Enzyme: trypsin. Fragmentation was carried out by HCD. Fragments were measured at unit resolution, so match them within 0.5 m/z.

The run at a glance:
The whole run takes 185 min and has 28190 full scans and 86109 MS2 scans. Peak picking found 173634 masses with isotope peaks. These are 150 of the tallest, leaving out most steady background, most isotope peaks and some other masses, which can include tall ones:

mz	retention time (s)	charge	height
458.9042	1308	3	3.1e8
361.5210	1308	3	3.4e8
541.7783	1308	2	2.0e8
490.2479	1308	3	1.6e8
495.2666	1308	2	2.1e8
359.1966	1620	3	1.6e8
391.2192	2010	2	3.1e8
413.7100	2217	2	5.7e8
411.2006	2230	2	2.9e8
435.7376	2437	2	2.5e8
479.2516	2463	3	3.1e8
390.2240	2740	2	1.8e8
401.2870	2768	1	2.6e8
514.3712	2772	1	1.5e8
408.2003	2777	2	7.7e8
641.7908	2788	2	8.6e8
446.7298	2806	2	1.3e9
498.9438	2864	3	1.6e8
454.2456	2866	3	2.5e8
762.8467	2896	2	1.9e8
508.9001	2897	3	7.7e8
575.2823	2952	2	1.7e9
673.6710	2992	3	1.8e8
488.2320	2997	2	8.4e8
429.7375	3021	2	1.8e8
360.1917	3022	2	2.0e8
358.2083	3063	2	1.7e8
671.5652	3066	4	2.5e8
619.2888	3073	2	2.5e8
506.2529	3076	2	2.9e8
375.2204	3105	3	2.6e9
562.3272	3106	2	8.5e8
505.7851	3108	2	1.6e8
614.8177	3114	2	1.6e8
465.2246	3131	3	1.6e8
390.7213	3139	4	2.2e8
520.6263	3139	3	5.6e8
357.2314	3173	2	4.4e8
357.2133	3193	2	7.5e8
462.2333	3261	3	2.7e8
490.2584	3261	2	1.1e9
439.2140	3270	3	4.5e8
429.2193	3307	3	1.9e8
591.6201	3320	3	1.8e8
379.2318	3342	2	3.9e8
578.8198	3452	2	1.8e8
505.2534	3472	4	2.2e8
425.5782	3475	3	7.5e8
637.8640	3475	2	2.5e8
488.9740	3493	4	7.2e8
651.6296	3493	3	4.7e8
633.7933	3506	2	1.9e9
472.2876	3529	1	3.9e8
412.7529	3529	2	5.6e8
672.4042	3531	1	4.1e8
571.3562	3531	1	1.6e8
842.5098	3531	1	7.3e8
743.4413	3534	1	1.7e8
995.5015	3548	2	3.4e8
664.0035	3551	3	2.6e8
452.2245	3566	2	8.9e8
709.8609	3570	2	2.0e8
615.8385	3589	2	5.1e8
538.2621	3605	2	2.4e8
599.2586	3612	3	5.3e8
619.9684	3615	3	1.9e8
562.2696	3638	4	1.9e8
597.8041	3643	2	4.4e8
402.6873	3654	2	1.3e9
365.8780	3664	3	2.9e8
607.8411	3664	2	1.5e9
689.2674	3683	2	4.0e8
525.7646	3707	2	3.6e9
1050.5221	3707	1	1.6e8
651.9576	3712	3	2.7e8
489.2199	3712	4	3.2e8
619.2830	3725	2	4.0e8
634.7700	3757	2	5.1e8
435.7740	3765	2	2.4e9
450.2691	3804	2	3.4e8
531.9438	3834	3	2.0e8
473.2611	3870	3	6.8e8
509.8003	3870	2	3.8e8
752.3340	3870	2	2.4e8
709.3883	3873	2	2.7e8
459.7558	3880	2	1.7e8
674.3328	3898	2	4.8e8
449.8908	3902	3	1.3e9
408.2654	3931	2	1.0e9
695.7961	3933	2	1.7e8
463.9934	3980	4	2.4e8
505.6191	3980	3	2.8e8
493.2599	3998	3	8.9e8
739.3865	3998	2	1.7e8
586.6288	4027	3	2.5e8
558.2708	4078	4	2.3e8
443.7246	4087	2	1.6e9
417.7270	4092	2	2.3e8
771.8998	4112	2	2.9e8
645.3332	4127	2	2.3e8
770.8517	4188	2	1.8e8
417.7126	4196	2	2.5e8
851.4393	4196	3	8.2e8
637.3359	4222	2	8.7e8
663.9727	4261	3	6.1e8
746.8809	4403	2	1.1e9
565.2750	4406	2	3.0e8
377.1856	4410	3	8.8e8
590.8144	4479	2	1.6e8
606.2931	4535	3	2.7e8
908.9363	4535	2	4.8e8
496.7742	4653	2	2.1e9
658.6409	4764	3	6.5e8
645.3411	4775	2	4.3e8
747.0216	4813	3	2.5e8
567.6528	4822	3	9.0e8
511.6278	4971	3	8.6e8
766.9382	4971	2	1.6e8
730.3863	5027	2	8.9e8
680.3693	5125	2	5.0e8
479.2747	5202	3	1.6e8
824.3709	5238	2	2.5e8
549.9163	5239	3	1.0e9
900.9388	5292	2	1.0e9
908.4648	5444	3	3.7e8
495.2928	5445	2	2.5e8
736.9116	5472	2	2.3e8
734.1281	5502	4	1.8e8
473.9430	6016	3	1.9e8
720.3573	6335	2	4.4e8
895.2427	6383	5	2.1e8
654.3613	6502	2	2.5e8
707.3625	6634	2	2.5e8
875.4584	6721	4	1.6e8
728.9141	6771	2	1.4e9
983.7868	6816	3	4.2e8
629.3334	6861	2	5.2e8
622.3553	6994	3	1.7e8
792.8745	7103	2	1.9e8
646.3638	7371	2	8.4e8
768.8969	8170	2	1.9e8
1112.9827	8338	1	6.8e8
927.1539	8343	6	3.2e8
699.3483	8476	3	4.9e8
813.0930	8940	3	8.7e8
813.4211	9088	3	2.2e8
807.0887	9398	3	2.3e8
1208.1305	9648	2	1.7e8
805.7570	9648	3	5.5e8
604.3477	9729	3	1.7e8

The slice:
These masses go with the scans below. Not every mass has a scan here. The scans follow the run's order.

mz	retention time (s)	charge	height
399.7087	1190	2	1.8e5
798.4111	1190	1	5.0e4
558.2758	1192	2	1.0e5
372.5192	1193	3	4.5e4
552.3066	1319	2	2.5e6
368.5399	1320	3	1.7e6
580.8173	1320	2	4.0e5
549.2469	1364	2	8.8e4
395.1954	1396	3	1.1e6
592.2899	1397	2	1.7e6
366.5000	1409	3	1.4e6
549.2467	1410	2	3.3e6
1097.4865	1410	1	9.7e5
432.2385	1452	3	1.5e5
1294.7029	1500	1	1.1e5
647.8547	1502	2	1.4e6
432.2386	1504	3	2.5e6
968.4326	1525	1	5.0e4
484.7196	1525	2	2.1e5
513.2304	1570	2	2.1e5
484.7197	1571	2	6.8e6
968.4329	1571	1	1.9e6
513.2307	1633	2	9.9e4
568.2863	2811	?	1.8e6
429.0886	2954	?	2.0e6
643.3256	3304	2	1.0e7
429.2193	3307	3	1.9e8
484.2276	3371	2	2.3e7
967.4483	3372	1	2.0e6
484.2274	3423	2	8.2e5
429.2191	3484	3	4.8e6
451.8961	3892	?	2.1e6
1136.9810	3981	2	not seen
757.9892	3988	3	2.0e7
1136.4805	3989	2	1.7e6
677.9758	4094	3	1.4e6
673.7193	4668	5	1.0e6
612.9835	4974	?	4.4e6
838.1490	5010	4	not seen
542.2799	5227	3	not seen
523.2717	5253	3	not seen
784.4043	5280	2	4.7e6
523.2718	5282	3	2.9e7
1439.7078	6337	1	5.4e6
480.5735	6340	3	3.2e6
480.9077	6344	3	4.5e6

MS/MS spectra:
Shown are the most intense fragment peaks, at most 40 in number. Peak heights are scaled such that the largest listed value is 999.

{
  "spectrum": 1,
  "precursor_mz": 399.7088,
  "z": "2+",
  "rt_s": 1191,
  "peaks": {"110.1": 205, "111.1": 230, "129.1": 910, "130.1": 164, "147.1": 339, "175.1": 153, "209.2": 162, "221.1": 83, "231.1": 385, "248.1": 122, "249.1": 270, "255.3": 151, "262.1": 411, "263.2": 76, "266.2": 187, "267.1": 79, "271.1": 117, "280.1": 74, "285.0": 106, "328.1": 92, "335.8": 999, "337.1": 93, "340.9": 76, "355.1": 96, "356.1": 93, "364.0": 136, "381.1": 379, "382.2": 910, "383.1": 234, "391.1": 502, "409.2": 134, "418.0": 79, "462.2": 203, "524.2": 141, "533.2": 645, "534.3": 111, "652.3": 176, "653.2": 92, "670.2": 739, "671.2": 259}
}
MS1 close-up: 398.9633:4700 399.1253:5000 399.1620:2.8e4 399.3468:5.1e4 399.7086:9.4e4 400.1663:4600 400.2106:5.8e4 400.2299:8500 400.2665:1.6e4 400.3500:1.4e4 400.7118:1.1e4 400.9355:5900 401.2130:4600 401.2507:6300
Identified fragments: {"147.1": "y1", "262.1": "y2", "391.1": "y3", "462.2": "y4", "533.2": "y5", "670.2": "y6", "335.8": "y6++", "266.2": "b2", "337.1": "b3", "652.3": "b6", "129.1": "y1-H2O", "248.1": "b2-H2O", "249.1": "b2-NH3", "110.1": "imm. H", "534.3": "y5 isotope", "671.2": "y6 isotope"}
Peptide call: KHAAEDK
Conf.: 0.99

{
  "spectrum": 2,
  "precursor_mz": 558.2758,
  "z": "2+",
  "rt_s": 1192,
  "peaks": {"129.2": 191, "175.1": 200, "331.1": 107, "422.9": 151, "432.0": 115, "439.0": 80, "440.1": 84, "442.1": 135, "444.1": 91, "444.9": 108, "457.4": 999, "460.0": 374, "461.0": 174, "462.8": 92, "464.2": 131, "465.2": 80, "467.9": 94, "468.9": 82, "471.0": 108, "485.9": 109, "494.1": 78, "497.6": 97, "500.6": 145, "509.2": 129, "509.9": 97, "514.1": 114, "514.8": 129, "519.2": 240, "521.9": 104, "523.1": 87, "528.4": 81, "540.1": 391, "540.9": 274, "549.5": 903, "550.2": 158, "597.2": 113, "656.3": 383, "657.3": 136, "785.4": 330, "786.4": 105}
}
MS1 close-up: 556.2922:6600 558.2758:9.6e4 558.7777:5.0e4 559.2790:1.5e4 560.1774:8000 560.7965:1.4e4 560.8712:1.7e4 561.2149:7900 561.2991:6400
Identified fragments: {"175.1": "y1", "519.2": "y4", "656.3": "y5", "785.4": "y6", "457.4": "y7++", "514.8": "y8++", "331.1": "b3", "460.0": "b4", "597.2": "b5", "442.1": "b4-H2O", "549.5": "parent-H2O++", "657.3": "y5 isotope", "786.4": "y6 isotope"}
Peptide call: SDKEHSKER
Conf.: 0.99

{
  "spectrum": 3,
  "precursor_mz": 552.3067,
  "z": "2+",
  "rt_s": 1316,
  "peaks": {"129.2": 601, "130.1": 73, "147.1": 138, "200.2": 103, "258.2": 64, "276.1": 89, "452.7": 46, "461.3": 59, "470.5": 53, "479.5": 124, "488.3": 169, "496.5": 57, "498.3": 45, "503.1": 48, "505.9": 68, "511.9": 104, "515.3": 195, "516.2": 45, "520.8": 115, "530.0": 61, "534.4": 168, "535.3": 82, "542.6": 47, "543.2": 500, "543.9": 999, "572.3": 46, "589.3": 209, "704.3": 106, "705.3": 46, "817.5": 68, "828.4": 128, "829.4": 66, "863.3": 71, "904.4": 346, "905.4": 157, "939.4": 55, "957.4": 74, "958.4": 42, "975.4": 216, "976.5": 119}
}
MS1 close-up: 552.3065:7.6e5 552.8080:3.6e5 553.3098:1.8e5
Identified fragments: {"147.1": "y1", "276.1": "y2", "461.3": "y4", "589.3": "y5", "704.3": "y6", "817.5": "y7", "904.4": "y8", "452.7": "y8++", "975.4": "y9", "488.3": "y9++", "200.2": "b2", "515.3": "b5", "828.4": "b8", "129.2": "y1-H2O", "572.3": "y5-NH3", "498.3": "b5-NH3", "939.4": "b9-H2O", "479.5": "b9++ or y9-H2O++", "543.2": "parent-H2O++", "516.2": "b5 isotope", "705.3": "y6 isotope", "829.4": "b8 isotope", "905.4": "y8 isotope", "976.5": "y9 isotope"}
Peptide call: KASLDQGKEK
Conf.: 0.99

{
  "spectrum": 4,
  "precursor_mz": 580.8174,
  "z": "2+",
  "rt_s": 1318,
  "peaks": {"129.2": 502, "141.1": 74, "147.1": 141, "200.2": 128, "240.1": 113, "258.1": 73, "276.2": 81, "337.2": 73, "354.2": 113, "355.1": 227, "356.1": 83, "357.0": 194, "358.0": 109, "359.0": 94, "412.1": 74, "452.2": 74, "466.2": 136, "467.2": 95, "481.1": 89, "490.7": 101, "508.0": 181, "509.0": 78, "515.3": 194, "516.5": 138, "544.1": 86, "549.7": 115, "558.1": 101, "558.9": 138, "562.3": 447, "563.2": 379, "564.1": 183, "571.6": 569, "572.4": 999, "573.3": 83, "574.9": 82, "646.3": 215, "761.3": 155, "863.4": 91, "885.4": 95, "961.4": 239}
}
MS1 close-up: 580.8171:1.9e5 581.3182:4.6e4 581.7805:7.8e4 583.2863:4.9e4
Identified fragments: none made
Peptide call: no confident match

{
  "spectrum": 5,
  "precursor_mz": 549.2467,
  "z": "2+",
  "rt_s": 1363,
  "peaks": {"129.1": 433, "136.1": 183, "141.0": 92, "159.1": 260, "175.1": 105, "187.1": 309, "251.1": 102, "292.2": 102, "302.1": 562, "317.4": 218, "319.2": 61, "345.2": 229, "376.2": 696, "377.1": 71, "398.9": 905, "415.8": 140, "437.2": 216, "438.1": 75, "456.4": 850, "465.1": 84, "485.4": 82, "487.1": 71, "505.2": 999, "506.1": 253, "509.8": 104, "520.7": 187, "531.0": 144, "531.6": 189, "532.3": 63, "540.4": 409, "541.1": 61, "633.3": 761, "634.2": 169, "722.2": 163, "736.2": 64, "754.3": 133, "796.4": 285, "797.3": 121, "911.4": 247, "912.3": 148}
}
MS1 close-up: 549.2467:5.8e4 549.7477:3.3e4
Identified fragments: {"175.1": "y1", "319.2": "y3", "376.2": "y4", "505.2": "y5", "633.3": "y6", "317.4": "y6++", "796.4": "y7", "398.9": "y7++", "911.4": "y8", "456.4": "y8++", "520.7": "y9++", "187.1": "b2", "302.1": "b3", "465.1": "b4", "722.2": "b6", "487.1": "y5-H2O", "159.1": "a2", "437.2": "a4", "540.4": "parent-H2O++", "136.1": "imm. Y", "377.1": "y4 isotope", "506.1": "y5 isotope", "634.2": "y6 isotope", "797.3": "y7 isotope", "912.3": "y8 isotope"}
Peptide call: GEDYKEGGSR
Conf.: 0.99

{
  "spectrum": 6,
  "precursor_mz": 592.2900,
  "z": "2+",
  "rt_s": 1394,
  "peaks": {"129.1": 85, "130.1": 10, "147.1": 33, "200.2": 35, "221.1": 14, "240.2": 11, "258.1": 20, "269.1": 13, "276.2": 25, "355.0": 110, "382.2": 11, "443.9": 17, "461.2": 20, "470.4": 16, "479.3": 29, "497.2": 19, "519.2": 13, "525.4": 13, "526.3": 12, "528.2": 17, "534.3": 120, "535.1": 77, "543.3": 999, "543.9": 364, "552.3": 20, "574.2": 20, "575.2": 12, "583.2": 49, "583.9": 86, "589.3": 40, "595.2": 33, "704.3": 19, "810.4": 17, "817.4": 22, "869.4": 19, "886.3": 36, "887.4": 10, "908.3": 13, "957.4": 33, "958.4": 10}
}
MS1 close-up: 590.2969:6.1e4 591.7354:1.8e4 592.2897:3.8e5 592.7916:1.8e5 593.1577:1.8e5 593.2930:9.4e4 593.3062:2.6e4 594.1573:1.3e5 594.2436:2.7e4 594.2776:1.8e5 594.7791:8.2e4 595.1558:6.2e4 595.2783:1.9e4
Against scan 3, this peptide measures about 79.97 Da heavier. Recurring here: scan 3's b2, y1, y2, y4, y5 and y7. Shifted by that mass: scan 3's b5 to 595.2.
Identified fragments: {"147.1": "y1", "276.2": "y2", "461.2": "y4", "589.3": "y5", "817.4": "y7", "200.2": "b2", "595.2": "b5", "129.1": "y1-H2O", "886.3": "y8-H3PO4", "957.4": "y9-H3PO4", "479.3": "y9-H3PO4++", "269.1": "b3-H3PO4", "382.2": "b4-H3PO4", "497.2": "b5-H3PO4", "810.4": "b8-H3PO4", "543.3": "parent-H3PO4++", "583.2": "parent-H2O++", "887.4": "y8-H3PO4 isotope", "958.4": "y9-H3PO4 isotope"}
Peptide call: KAS[Phospho]LDQGKEK
Conf.: 0.99

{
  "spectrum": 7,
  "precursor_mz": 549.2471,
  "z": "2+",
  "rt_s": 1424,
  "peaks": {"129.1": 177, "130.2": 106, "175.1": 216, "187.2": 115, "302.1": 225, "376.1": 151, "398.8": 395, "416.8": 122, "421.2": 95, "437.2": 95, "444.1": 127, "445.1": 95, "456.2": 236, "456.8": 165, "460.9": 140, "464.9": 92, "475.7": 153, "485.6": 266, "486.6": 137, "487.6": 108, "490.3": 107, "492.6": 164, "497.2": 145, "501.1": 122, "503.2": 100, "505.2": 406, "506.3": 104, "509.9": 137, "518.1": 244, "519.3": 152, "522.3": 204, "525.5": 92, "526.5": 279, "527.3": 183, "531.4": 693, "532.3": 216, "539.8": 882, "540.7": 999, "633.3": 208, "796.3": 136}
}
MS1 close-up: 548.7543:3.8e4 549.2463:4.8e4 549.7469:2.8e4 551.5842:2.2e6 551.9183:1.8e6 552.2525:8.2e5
The same precursor as scan 5. Recurring here: scan 5's b3, y1, y4, y5, y6, y7, y7++ and y8++.
Identified fragments: {"175.1": "y1", "376.1": "y4", "505.2": "y5", "633.3": "y6", "796.3": "y7", "398.8": "y7++", "456.2": "y8++", "187.2": "b2", "302.1": "b3", "437.2": "a4", "540.7": "parent-H2O++", "506.3": "y5 isotope"}
Peptide call: GEDYKEGGSR
Conf.: 0.99

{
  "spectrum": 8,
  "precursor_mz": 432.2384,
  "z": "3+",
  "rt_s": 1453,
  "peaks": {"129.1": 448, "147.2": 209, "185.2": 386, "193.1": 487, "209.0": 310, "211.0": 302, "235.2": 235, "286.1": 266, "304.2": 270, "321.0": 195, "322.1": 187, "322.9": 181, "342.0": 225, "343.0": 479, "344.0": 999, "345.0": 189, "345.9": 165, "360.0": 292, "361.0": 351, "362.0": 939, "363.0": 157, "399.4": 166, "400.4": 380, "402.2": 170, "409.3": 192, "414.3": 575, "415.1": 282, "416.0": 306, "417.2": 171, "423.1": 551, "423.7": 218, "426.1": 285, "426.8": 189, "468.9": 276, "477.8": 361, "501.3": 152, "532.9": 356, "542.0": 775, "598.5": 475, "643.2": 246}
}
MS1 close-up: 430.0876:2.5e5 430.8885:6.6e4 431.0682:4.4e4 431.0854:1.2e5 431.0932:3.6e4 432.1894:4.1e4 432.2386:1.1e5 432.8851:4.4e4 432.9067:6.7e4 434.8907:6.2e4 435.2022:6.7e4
Identified fragments: {"147.2": "y1", "409.3": "y6++", "477.8": "y7++", "542.0": "y8++", "598.5": "y9++", "399.4": "y9+++", "501.3": "b8++", "129.1": "y1-H2O", "423.7": "b7-H2O++", "185.2": "a2"}
Peptide call: VLKHDRDHFK
Conf.: 0.99

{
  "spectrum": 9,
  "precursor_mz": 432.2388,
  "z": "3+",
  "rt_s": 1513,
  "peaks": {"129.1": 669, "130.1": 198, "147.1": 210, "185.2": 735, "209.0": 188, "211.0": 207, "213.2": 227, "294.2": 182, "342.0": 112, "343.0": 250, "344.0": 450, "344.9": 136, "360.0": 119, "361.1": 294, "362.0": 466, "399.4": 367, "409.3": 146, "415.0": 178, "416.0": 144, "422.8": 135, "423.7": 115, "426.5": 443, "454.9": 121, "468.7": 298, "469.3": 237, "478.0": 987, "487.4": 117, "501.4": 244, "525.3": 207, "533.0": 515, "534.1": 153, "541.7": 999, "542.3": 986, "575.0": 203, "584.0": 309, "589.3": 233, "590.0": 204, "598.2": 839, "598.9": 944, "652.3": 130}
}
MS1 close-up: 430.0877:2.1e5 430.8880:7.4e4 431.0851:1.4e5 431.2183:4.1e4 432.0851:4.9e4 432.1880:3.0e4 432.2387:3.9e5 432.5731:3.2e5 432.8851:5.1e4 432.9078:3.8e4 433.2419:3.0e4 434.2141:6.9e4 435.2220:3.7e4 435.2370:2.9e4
The same precursor as scan 8. Shared peaks include scan 8's b8++, y1, y6++, y7++, y8++, y9++ and y9+++.
Identified fragments: {"147.1": "y1", "294.2": "y2", "409.3": "y6++", "478.0": "y7++", "541.7": "y8++", "598.2": "y9++", "399.4": "y9+++", "213.2": "b2", "501.4": "b8++", "575.0": "b9++", "129.1": "y1-H2O", "185.2": "a2", "426.5": "parent-H2O+++"}
Peptide call: VLKHDRDHFK
Conf.: 0.99

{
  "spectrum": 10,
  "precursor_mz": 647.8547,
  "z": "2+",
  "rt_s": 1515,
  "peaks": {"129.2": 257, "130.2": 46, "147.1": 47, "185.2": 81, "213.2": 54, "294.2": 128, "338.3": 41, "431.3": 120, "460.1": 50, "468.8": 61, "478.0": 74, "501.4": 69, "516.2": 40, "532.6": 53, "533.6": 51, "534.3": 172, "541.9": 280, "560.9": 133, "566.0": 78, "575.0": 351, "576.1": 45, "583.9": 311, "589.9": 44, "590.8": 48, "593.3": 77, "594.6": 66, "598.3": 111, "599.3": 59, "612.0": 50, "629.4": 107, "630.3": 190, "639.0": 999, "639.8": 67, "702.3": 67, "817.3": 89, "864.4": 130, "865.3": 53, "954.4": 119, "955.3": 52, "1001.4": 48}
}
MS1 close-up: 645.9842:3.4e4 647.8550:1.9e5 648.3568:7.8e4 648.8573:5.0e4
The same neutral mass as scan 9, at another charge and at about the same time. Recurring here: that scan's b2, b9++, y1, y2, y8++ and y9++.
Identified fragments: {"147.1": "y1", "294.2": "y2", "431.3": "y3", "702.3": "y5", "817.3": "y6", "954.4": "y7", "541.9": "y8++", "598.3": "y9++", "213.2": "b2", "593.3": "b5", "864.4": "b7", "1001.4": "b8", "575.0": "b9++", "185.2": "a2", "639.0": "parent-H2O++", "865.3": "b7 isotope", "955.3": "y7 isotope"}
Peptide call: VLKHDRDHFK
Conf.: 0.99

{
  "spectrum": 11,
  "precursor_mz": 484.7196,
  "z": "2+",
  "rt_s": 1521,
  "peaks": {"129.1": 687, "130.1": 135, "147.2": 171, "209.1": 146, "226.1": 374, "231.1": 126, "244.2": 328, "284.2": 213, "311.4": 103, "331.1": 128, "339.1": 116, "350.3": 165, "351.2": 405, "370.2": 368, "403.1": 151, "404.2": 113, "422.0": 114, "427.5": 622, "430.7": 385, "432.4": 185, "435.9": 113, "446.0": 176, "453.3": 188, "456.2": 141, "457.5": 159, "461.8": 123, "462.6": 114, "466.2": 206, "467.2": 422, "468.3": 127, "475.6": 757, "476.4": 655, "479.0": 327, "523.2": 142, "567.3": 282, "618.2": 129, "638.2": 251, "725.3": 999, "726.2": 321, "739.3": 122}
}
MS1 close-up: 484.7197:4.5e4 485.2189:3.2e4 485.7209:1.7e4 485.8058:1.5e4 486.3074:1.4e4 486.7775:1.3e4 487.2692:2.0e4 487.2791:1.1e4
Identified fragments: {"147.2": "y1", "351.2": "y3", "466.2": "y4", "523.2": "y5", "638.2": "y6", "725.3": "y7", "427.5": "y8++", "244.2": "b2", "331.1": "b3", "446.0": "b4", "618.2": "b6", "129.1": "y1-H2O", "226.1": "b2-H2O", "475.6": "parent-H2O++", "726.2": "y7 isotope"}
Peptide call: DKSDGDFGK
Conf.: 0.99

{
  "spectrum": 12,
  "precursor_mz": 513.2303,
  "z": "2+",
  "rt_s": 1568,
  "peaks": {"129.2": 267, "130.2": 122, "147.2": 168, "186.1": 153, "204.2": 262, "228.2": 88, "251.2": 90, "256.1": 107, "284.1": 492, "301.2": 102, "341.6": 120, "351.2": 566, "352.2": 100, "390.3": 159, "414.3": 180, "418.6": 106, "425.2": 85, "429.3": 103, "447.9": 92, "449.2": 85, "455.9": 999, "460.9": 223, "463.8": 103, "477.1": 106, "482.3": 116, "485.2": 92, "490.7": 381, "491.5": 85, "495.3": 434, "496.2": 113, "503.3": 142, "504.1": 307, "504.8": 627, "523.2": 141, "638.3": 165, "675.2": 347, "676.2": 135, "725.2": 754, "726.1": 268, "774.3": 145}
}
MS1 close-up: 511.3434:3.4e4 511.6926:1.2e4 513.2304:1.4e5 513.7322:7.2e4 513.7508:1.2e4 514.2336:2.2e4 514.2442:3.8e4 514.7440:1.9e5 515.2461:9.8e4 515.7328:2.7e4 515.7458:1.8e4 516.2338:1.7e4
Compared with scan 11, the neutral mass is about 57.02 Da heavier. The peaks in common include that scan's y1, y3, y5, y6 and y7. Moved by the same mass, divided by the ion's charge: that scan's b2 to 301.2, b4 to 503.3, b6 to 675.2, y8++ to 455.9.
Identified fragments: {"147.2": "y1", "204.2": "y2", "351.2": "y3", "523.2": "y5", "638.3": "y6", "725.2": "y7", "455.9": "y8++", "301.2": "b2", "503.3": "b4", "675.2": "b6", "186.1": "y2-H2O", "449.2": "y4-NH3", "284.1": "b2-NH3", "485.2": "b4-H2O", "504.1": "parent-H2O++", "352.2": "y3 isotope", "676.2": "b6 isotope", "726.1": "y7 isotope"}
Peptide call: DK[Carbamidomethyl]SDGDFGK
Conf.: 0.70
Not ruled out: other, probability 0.30

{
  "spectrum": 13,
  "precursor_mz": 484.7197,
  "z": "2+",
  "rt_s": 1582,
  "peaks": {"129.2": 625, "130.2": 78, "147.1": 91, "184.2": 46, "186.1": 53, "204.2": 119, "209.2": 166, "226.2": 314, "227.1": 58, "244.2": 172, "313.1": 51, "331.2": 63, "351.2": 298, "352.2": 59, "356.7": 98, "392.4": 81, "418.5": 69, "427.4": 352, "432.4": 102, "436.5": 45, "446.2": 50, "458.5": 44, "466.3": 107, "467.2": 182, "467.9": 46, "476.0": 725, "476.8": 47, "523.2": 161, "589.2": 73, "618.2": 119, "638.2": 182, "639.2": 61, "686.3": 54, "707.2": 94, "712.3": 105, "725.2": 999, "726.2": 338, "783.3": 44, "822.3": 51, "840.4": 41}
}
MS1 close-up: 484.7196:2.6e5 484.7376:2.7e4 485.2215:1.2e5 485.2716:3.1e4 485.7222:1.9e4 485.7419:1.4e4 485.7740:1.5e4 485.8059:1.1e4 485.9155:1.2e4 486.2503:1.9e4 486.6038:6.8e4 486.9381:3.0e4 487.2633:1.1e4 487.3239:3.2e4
Same precursor as scan 11. The peaks in common include scan 11's b6, y1, y3, y4, y5, y6, y7 and y8++.
Identified fragments: {"147.1": "y1", "204.2": "y2", "351.2": "y3", "466.3": "y4", "523.2": "y5", "638.2": "y6", "725.2": "y7", "427.4": "y8++", "244.2": "b2", "331.2": "b3", "446.2": "b4", "618.2": "b6", "822.3": "b8", "129.2": "y1-H2O", "186.1": "y2-H2O", "707.2": "y7-H2O", "226.2": "b2-H2O", "313.1": "b3-H2O", "476.0": "parent-H2O++", "352.2": "y3 isotope", "639.2": "y6 isotope", "726.2": "y7 isotope"}
Peptide call: DKSDGDFGK
Conf.: 0.99

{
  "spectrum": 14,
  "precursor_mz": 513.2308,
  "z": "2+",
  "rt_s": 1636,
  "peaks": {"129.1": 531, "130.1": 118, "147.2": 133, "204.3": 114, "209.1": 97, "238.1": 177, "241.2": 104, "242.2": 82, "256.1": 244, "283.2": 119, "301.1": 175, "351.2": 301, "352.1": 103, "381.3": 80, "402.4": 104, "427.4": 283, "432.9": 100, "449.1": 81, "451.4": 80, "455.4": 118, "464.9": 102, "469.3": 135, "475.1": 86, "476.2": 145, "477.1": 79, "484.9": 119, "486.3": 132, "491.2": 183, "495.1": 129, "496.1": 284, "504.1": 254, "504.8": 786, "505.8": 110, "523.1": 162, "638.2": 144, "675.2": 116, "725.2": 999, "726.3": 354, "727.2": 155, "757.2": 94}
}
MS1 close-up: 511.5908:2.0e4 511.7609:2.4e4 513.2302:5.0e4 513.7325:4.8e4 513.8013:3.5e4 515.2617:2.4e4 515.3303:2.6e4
Identified fragments: {"147.2": "y1", "351.2": "y3", "523.1": "y5", "638.2": "y6", "725.2": "y7", "301.1": "b2", "675.2": "b6", "129.1": "y1-H2O", "449.1": "y4-NH3", "283.2": "b2-H2O", "475.1": "a4", "504.1": "parent-H2O++", "352.1": "y3 isotope", "726.3": "y7 isotope"}
Peptide call: DK[Carbamidomethyl]SDGDFGK
Conf.: 0.45
Not ruled out: [Carbamidomethyl]-DKSDGDFGK, probability 0.20; D[Carbamidomethyl]KSDGDFGK, probability 0.05; other, probability 0.30
Localization is not certain.

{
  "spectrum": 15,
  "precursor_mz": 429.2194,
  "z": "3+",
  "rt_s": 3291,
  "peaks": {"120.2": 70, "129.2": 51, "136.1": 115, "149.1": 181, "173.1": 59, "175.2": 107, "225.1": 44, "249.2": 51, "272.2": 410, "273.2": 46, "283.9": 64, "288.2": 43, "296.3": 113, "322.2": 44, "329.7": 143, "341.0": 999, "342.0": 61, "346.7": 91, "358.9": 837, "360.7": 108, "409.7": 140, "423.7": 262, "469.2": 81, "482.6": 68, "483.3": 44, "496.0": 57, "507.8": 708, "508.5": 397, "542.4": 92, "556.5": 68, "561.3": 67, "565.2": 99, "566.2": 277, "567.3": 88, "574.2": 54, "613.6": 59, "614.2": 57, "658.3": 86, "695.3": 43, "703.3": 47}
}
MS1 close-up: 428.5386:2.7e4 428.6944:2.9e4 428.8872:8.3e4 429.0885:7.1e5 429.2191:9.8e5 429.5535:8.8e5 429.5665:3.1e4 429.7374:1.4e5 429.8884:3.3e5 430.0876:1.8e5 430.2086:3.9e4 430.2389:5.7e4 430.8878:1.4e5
Identified fragments: {"175.2": "y1", "322.2": "y2", "469.2": "y3", "566.2": "y4", "283.9": "y4++", "695.3": "y5", "507.8": "y7++", "565.2": "y8++", "272.2": "b2", "296.3": "b4++", "360.7": "b5++", "703.3": "b5-NH3", "129.2": "a1", "120.2": "imm. F", "136.1": "imm. Y", "567.3": "y4 isotope"}
Peptide call: RDYREPFFR
Conf.: 0.99

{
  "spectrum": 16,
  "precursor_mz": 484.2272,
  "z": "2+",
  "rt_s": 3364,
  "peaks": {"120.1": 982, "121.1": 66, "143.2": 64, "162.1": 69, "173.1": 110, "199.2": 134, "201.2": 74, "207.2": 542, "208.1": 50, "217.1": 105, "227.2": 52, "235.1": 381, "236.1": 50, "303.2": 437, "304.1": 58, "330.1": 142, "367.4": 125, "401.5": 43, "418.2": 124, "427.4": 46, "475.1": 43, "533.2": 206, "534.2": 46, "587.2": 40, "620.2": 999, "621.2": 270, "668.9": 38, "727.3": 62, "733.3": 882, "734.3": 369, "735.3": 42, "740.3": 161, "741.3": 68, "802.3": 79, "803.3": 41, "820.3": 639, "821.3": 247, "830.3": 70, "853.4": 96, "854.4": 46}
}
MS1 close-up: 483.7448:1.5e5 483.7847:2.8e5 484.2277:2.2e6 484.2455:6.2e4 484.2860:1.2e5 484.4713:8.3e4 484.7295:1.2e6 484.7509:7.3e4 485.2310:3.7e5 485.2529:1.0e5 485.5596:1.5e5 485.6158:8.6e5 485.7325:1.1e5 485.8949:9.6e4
Identified fragments: {"303.2": "y2", "418.2": "y3", "533.2": "y4", "620.2": "y5", "733.3": "y6", "367.4": "y6++", "820.3": "y7", "235.1": "b2", "802.3": "y7-H2O", "217.1": "b2-H2O", "330.1": "b3-H2O", "207.2": "a2", "475.1": "parent-H2O++", "534.2": "y4 isotope", "621.2": "y5 isotope", "734.3": "y6 isotope", "821.3": "y7 isotope"}
Peptide call: FSLSDDQR
Conf.: 0.99

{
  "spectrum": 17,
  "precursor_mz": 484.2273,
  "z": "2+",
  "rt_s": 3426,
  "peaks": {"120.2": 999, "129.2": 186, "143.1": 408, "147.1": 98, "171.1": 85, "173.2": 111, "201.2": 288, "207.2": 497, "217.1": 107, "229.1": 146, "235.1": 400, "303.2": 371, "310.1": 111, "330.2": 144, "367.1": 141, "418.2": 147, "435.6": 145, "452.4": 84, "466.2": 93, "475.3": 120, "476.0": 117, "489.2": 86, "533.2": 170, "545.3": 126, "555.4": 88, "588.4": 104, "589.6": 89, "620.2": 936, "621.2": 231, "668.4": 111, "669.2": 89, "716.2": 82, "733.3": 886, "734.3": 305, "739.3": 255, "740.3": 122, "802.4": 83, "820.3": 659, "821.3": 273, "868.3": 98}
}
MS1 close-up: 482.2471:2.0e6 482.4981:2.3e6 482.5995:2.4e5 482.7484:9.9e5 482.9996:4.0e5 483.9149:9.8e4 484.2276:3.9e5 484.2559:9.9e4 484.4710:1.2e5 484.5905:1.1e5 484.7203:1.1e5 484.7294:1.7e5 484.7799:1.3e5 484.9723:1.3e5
Same precursor as scan 16. Shared peaks include scan 16's b2, y2, y3, y4, y5, y6, y6++ and y7.
Identified fragments: {"303.2": "y2", "418.2": "y3", "533.2": "y4", "620.2": "y5", "733.3": "y6", "367.1": "y6++", "820.3": "y7", "235.1": "b2", "716.2": "y6-NH3", "802.4": "y7-H2O", "217.1": "b2-H2O", "330.2": "b3-H2O", "207.2": "a2", "475.3": "parent-H2O++", "621.2": "y5 isotope", "734.3": "y6 isotope", "821.3": "y7 isotope"}
Peptide call: FSLSDDQR
Conf.: 0.99

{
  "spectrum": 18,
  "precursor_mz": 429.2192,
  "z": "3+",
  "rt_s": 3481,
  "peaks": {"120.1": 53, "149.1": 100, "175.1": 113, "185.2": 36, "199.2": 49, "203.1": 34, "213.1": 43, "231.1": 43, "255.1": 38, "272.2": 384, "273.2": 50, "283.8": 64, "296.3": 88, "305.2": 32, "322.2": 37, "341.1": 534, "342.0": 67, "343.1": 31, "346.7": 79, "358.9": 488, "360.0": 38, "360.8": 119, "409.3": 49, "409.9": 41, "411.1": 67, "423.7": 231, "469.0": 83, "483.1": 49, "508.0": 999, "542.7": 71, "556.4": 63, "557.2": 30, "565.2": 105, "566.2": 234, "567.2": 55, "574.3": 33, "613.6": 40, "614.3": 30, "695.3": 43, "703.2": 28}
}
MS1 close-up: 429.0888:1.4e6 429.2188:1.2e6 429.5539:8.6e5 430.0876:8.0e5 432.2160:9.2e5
Same precursor as scan 15, but 3 min later. Shared peaks include scan 15's y1, y2, y3, y4, y4++, y5, y7++ and y8++.
Identified fragments: {"175.1": "y1", "322.2": "y2", "469.0": "y3", "566.2": "y4", "283.8": "y4++", "695.3": "y5", "508.0": "y7++", "565.2": "y8++", "272.2": "b2", "296.3": "b4++", "360.8": "b5++", "409.3": "b6++", "255.1": "b2-NH3", "120.1": "imm. F", "567.2": "y4 isotope"}
Peptide call: RDYREPFFR
Conf.: 0.99

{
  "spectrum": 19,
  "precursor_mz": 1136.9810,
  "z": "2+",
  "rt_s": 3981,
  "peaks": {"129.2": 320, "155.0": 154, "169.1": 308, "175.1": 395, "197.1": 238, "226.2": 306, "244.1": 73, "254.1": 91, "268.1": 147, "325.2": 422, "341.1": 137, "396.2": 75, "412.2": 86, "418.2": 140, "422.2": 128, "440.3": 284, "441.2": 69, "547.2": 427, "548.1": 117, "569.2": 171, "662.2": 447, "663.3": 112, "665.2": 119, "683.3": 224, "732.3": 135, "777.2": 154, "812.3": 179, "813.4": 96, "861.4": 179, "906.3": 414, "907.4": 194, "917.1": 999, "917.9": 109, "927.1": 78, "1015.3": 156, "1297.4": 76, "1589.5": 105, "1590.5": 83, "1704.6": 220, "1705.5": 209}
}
Identified fragments: {"175.1": "y1", "418.2": "y3", "547.2": "y4", "662.2": "y5", "777.2": "y6", "906.3": "y7", "1297.4": "y10", "1589.5": "y12", "1704.6": "y13", "917.1": "y14++", "1015.3": "y16++", "244.1": "b3", "341.1": "b4", "440.3": "b5", "683.3": "b7", "812.3": "b8", "155.0": "b2-H2O", "226.2": "b3-H2O", "422.2": "b5-H2O", "665.2": "b7-H2O", "412.2": "a5", "441.2": "b5 isotope", "548.1": "y4 isotope", "663.3": "y5 isotope", "813.4": "b8 isotope", "907.4": "y7 isotope", "1590.5": "y12 isotope", "1705.5": "y13 isotope"}
Peptide call: ATAPVKDEYEFDEDDEQDR via the M+1 peak
Conf.: 0.99

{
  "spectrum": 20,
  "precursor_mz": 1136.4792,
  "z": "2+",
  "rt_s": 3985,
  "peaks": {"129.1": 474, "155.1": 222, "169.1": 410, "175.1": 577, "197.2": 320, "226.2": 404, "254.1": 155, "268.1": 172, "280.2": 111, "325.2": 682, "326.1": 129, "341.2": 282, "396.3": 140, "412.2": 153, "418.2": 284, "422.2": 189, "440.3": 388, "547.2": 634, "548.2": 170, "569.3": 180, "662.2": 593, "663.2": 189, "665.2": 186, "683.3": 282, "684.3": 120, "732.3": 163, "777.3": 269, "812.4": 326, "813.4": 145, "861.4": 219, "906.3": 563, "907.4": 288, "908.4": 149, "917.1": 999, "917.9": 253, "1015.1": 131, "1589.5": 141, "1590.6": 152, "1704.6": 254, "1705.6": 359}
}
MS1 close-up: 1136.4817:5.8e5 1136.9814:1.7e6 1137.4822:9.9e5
Identified fragments: {"175.1": "y1", "418.2": "y3", "547.2": "y4", "662.2": "y5", "777.3": "y6", "906.3": "y7", "1589.5": "y12", "1704.6": "y13", "917.1": "y14++", "1015.1": "y16++", "341.2": "b4", "440.3": "b5", "683.3": "b7", "812.4": "b8", "155.1": "b2-H2O", "226.2": "b3-H2O", "422.2": "b5-H2O", "665.2": "b7-H2O", "412.2": "a5", "548.2": "y4 isotope", "663.2": "y5 isotope", "684.3": "b7 isotope", "813.4": "b8 isotope", "907.4": "y7 isotope", "1590.6": "y12 isotope"}
Peptide call: ATAPVKDEYEFDEDDEQDR
Conf.: 0.99

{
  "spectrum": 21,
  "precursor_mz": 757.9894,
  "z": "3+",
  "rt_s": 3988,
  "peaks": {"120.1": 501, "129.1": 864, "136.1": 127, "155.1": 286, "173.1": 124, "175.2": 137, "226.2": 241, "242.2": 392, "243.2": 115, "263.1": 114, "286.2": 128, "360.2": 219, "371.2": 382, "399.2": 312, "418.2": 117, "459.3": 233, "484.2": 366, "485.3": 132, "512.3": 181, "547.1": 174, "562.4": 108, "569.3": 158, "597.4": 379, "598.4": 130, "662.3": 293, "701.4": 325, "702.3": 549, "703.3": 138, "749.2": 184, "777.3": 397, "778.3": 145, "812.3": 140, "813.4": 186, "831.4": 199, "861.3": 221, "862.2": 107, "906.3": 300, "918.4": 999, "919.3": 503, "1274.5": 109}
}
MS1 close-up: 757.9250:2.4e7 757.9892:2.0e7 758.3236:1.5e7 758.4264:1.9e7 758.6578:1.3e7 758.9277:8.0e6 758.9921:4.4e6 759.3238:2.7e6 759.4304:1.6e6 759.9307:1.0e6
Same neutral mass as scan 20, in a different charge state and at about the same time. Recurring here: that scan's b8, y1, y3, y4, y5, y6 and y7.
Identified fragments: {"175.2": "y1", "418.2": "y3", "547.1": "y4", "662.3": "y5", "777.3": "y6", "906.3": "y7", "173.1": "b2", "812.3": "b8", "155.1": "b2-H2O", "226.2": "b3-H2O", "120.1": "imm. F", "136.1": "imm. Y", "778.3": "y6 isotope"}
Peptide call: ATAPVKDEYEFDEDDEQDR
Conf.: 0.90

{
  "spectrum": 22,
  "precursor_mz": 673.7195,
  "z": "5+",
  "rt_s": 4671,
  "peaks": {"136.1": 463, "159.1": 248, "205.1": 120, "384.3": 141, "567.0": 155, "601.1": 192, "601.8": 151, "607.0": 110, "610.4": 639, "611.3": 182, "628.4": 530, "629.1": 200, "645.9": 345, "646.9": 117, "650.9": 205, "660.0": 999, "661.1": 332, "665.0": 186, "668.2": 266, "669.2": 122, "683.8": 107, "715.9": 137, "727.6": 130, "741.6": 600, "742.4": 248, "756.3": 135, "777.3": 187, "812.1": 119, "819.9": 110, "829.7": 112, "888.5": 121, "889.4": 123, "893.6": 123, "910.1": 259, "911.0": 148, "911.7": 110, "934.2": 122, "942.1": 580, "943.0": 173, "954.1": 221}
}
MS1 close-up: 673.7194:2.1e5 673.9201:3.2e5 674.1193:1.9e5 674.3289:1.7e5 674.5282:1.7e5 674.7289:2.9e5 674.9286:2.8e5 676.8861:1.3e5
Identified fragments: {"777.3": "y6", "819.9": "y13++", "893.6": "y14++", "942.1": "y15++", "628.4": "y15+++", "715.9": "y17+++", "384.3": "b6++", "610.4": "b10++", "660.0": "b11++", "741.6": "b12++", "829.7": "b20+++", "567.0": "b9++ or y4", "136.1": "imm. Y"}
Peptide call: RLRPEDSFMSVYPM[Oxidation]QTEHHQTPLDYNR via the M+1 peak
Conf.: 0.90

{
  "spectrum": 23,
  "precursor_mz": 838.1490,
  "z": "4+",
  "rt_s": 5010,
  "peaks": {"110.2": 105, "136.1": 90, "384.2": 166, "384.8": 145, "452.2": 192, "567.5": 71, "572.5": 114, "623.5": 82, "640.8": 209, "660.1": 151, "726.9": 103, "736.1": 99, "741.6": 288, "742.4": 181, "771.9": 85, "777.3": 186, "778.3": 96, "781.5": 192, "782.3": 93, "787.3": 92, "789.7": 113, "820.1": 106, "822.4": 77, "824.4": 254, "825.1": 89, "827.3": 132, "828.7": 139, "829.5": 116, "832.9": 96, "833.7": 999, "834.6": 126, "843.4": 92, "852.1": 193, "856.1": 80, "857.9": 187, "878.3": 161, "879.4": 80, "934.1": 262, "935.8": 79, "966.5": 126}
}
Identified fragments: {"452.2": "y3", "777.3": "y6", "878.3": "y7", "572.5": "y9++", "640.8": "y10++", "820.1": "y13++", "934.1": "y15++", "384.2": "b6++", "660.1": "b11++", "741.6": "b12++", "857.9": "b21+++", "110.2": "imm. H", "136.1": "imm. Y", "778.3": "y6 isotope", "879.4": "y7 isotope"}
Peptide call: RLRPEDSFMSVYPMQTEHHQTPLDYNR via the M+2 peak
Conf.: 0.99

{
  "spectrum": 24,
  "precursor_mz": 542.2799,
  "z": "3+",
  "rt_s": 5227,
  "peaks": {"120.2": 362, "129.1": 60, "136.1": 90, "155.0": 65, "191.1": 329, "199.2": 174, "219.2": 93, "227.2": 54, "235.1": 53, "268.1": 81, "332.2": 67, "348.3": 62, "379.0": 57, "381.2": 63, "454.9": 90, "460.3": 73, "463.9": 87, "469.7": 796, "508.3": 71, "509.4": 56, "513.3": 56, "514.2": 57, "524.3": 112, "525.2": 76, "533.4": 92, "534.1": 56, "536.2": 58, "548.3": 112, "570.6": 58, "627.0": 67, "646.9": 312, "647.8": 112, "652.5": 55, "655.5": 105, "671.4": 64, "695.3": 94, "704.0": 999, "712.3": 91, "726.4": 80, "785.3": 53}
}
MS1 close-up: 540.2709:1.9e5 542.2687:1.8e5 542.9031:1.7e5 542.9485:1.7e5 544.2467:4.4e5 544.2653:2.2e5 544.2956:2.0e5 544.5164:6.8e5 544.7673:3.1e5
Identified fragments: {"332.2": "y2", "548.3": "y4", "695.3": "y5", "348.3": "y5++", "570.6": "y9++", "627.0": "y10++", "655.5": "y11++", "704.0": "y12++", "469.7": "y12+++", "219.2": "b2", "129.1": "y1-H2O", "191.1": "a2", "120.2": "imm. F"}
Peptide call: AFPGIISEDFSEK[Carbamidomethyl]K
Conf.: 0.70
Not ruled out: other, probability 0.30

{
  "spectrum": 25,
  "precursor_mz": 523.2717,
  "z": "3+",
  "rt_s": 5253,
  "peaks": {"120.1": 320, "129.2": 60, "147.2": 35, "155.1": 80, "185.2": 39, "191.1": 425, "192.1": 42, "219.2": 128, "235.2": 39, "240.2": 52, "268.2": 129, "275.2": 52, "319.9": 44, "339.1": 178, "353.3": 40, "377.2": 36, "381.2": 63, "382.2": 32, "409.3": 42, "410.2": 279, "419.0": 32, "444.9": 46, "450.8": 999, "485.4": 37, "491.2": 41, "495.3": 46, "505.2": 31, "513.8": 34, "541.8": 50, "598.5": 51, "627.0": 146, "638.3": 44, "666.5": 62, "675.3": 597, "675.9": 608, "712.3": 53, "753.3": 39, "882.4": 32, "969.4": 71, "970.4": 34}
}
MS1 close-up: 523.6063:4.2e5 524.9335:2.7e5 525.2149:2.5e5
Identified fragments: {"147.2": "y1", "275.2": "y2", "491.2": "y4", "319.9": "y5++", "753.3": "y6", "377.2": "y6++", "882.4": "y7", "969.4": "y8", "485.4": "y8++", "541.8": "y9++", "598.5": "y10++", "627.0": "y11++", "675.3": "y12++", "450.8": "y12+++", "219.2": "b2", "191.1": "a2", "120.1": "imm. F", "970.4": "y8 isotope"}
Peptide call: AFPGIISEDFSEKK
Conf.: 0.99

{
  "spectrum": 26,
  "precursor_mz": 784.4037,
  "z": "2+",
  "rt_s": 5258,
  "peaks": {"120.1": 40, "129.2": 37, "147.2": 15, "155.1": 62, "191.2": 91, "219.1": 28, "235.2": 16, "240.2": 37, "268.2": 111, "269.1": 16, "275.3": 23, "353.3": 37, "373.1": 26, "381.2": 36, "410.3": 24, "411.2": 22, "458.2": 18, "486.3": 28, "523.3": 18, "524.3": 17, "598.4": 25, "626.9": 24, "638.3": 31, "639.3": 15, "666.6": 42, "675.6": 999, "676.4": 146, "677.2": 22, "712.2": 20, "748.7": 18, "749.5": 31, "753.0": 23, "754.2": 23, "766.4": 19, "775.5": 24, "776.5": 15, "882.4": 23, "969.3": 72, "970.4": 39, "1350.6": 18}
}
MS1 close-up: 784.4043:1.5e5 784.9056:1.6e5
Same neutral mass as scan 25, at another charge and at about the same time. Recurring here: scan 25's b2, y2, y7, y8, y10++, y11++ and y12++.
Identified fragments: {"275.3": "y2", "638.3": "y5", "882.4": "y7", "969.3": "y8", "598.4": "y10++", "626.9": "y11++", "675.6": "y12++", "219.1": "b2", "373.1": "b4", "486.3": "b5", "191.2": "a2", "458.2": "a5", "775.5": "parent-H2O++", "120.1": "imm. F", "639.3": "y5 isotope", "970.4": "y8 isotope"}
Peptide call: AFPGIISEDFSEKK
Conf.: 0.99

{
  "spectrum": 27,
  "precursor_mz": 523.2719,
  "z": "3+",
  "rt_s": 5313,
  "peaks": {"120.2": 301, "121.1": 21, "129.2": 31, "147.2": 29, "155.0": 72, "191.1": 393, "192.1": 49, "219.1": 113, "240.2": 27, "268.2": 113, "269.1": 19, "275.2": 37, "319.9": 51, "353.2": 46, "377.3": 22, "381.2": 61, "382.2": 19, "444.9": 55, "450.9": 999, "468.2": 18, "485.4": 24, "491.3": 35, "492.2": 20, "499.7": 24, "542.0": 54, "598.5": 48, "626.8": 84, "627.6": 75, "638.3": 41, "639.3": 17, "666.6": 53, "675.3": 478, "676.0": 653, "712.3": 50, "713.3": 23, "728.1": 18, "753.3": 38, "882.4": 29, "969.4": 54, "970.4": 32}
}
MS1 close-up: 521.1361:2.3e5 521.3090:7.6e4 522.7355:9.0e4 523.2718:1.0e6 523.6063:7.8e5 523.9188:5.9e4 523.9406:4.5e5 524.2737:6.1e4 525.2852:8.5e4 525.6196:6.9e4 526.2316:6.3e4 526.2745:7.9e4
Same precursor as scan 25. Recurring here: scan 25's y7, y8, y8++, y9++, y10++, y11++, y12++ and y12+++.
Identified fragments: {"147.2": "y1", "275.2": "y2", "491.3": "y4", "638.3": "y5", "319.9": "y5++", "753.3": "y6", "377.3": "y6++", "882.4": "y7", "969.4": "y8", "485.4": "y8++", "542.0": "y9++", "598.5": "y10++", "626.8": "y11++", "675.3": "y12++", "450.9": "y12+++", "219.1": "b2", "191.1": "a2", "120.2": "imm. F", "639.3": "y5 isotope", "970.4": "y8 isotope"}
Peptide call: AFPGIISEDFSEKK
Conf.: 0.99

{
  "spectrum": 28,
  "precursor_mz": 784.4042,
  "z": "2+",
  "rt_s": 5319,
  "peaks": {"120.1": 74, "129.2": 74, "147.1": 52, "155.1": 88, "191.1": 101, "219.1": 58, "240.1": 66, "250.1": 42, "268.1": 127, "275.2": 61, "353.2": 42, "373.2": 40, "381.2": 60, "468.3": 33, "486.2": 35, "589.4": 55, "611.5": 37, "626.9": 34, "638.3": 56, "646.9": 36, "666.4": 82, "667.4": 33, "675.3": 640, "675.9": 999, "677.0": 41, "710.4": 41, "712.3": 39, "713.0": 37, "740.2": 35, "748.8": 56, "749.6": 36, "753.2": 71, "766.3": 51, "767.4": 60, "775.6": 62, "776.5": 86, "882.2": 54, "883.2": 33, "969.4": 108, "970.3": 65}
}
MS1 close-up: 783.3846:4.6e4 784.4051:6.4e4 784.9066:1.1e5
The same neutral mass as scan 27, at another charge and at about the same time. The peaks in common include that scan's y1, y2, y5, y6, y7, y8, y11++ and y12++.
Identified fragments: {"147.1": "y1", "275.2": "y2", "638.3": "y5", "753.2": "y6", "882.2": "y7", "969.4": "y8", "626.9": "y11++", "675.3": "y12++", "748.8": "y13++", "219.1": "b2", "373.2": "b4", "486.2": "b5", "666.4": "y12-H2O++", "468.3": "b5-H2O", "191.1": "a2", "120.1": "imm. F", "883.2": "y7 isotope", "970.3": "y8 isotope"}
Peptide call: AFPGIISEDFSEKK
Conf.: 0.99

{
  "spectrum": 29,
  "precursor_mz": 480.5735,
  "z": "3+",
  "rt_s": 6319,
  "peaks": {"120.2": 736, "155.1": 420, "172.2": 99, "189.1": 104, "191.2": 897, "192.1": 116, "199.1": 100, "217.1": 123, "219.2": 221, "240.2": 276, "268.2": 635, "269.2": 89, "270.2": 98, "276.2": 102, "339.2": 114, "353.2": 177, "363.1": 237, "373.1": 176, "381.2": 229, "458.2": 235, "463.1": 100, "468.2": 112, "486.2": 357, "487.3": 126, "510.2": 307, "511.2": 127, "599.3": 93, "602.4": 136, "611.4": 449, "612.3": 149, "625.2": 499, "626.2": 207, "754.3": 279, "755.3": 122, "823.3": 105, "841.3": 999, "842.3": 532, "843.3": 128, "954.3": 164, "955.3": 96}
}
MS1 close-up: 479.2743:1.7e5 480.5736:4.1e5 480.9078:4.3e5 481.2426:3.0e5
Against scan 26, the neutral mass is about 128.09 Da lighter. The peaks in common include scan 26's b2, b4 and b5. Moved by the same mass, divided by the ion's charge: scan 26's y5 to 510.2 (y4 here), y7 to 754.3 (y6 here), y8 to 841.3 (y7 here), y12++ to 611.4 (y11++ here).
Identified fragments: {"276.2": "y2", "363.1": "y3", "510.2": "y4", "625.2": "y5", "754.3": "y6", "841.3": "y7", "954.3": "y8", "611.4": "y11++", "219.2": "b2", "373.1": "b4", "486.2": "b5", "599.3": "b6", "823.3": "y7-H2O", "602.4": "y11-H2O++", "468.2": "b5-H2O", "191.2": "a2", "458.2": "a5", "120.2": "imm. F", "487.3": "b5 isotope", "511.2": "y4 isotope", "626.2": "y5 isotope", "755.3": "y6 isotope", "842.3": "y7 isotope", "955.3": "y8 isotope"}
Peptide call: AFPGIISEDFSEK
Conf.: 0.99

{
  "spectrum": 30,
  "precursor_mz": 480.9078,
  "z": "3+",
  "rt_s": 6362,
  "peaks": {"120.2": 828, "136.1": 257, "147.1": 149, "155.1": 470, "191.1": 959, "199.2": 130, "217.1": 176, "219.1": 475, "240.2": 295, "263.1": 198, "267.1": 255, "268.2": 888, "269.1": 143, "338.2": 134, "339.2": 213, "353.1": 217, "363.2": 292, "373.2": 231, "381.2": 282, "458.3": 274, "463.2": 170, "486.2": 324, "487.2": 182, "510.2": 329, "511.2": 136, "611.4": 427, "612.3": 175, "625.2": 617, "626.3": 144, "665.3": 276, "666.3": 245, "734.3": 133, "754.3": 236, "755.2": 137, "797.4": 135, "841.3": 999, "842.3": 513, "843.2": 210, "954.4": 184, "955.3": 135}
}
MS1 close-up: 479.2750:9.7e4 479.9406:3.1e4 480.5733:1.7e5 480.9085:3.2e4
Identified fragments: {"147.1": "y1", "363.2": "y3", "510.2": "y4", "625.2": "y5", "754.3": "y6", "841.3": "y7", "954.4": "y8", "611.4": "y11++", "219.1": "b2", "373.2": "b4", "486.2": "b5", "191.1": "a2", "458.3": "a5", "120.2": "imm. F", "511.2": "y4 isotope", "626.3": "y5 isotope", "755.2": "y6 isotope", "842.3": "y7 isotope", "955.3": "y8 isotope"}
Peptide call: AFPGIISEDFSEK via the M+1 peak
Conf.: 0.99

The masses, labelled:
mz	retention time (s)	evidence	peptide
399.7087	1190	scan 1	KHAAEDK
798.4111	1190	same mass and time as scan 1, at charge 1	KHAAEDK
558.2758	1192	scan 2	SDKEHSKER
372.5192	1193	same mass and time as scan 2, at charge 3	SDKEHSKER
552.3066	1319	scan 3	KASLDQGKEK
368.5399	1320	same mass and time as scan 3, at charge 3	KASLDQGKEK
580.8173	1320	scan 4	not assigned
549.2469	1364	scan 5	GEDYKEGGSR
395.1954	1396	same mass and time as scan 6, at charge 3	KAS[Phospho]LDQGKEK
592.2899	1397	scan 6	KAS[Phospho]LDQGKEK
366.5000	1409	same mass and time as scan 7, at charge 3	GEDYKEGGSR
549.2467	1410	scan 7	GEDYKEGGSR
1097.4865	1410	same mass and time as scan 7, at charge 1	GEDYKEGGSR
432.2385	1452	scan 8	VLKHDRDHFK
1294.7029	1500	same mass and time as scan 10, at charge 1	VLKHDRDHFK
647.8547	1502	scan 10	VLKHDRDHFK
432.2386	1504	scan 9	VLKHDRDHFK
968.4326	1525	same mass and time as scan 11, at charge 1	DKSDGDFGK
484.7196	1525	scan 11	DKSDGDFGK
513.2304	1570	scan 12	DK[Carbamidomethyl]SDGDFGK (uncertain)
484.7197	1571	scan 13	DKSDGDFGK
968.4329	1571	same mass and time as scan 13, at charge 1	DKSDGDFGK
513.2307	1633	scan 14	DK[Carbamidomethyl]SDGDFGK (only a guess)
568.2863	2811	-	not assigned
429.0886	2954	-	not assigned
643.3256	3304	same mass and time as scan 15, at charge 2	RDYREPFFR
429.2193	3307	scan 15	RDYREPFFR
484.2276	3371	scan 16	FSLSDDQR
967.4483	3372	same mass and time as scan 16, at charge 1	FSLSDDQR
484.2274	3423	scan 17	FSLSDDQR
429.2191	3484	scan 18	RDYREPFFR
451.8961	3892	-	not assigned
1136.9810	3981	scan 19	ATAPVKDEYEFDEDDEQDR via the M+1 peak
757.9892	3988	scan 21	ATAPVKDEYEFDEDDEQDR
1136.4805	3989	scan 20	ATAPVKDEYEFDEDDEQDR
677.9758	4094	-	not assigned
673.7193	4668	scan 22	RLRPEDSFMSVYPM[Oxidation]QTEHHQTPLDYNR via the M+1 peak
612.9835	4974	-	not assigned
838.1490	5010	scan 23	RLRPEDSFMSVYPMQTEHHQTPLDYNR via the M+2 peak
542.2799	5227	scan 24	AFPGIISEDFSEK[Carbamidomethyl]K (uncertain)
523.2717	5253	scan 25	AFPGIISEDFSEKK
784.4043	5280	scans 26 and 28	AFPGIISEDFSEKK
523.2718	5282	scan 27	AFPGIISEDFSEKK
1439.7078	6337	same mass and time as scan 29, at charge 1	AFPGIISEDFSEK
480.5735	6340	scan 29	AFPGIISEDFSEK
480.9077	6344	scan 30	AFPGIISEDFSEK via the M+1 peak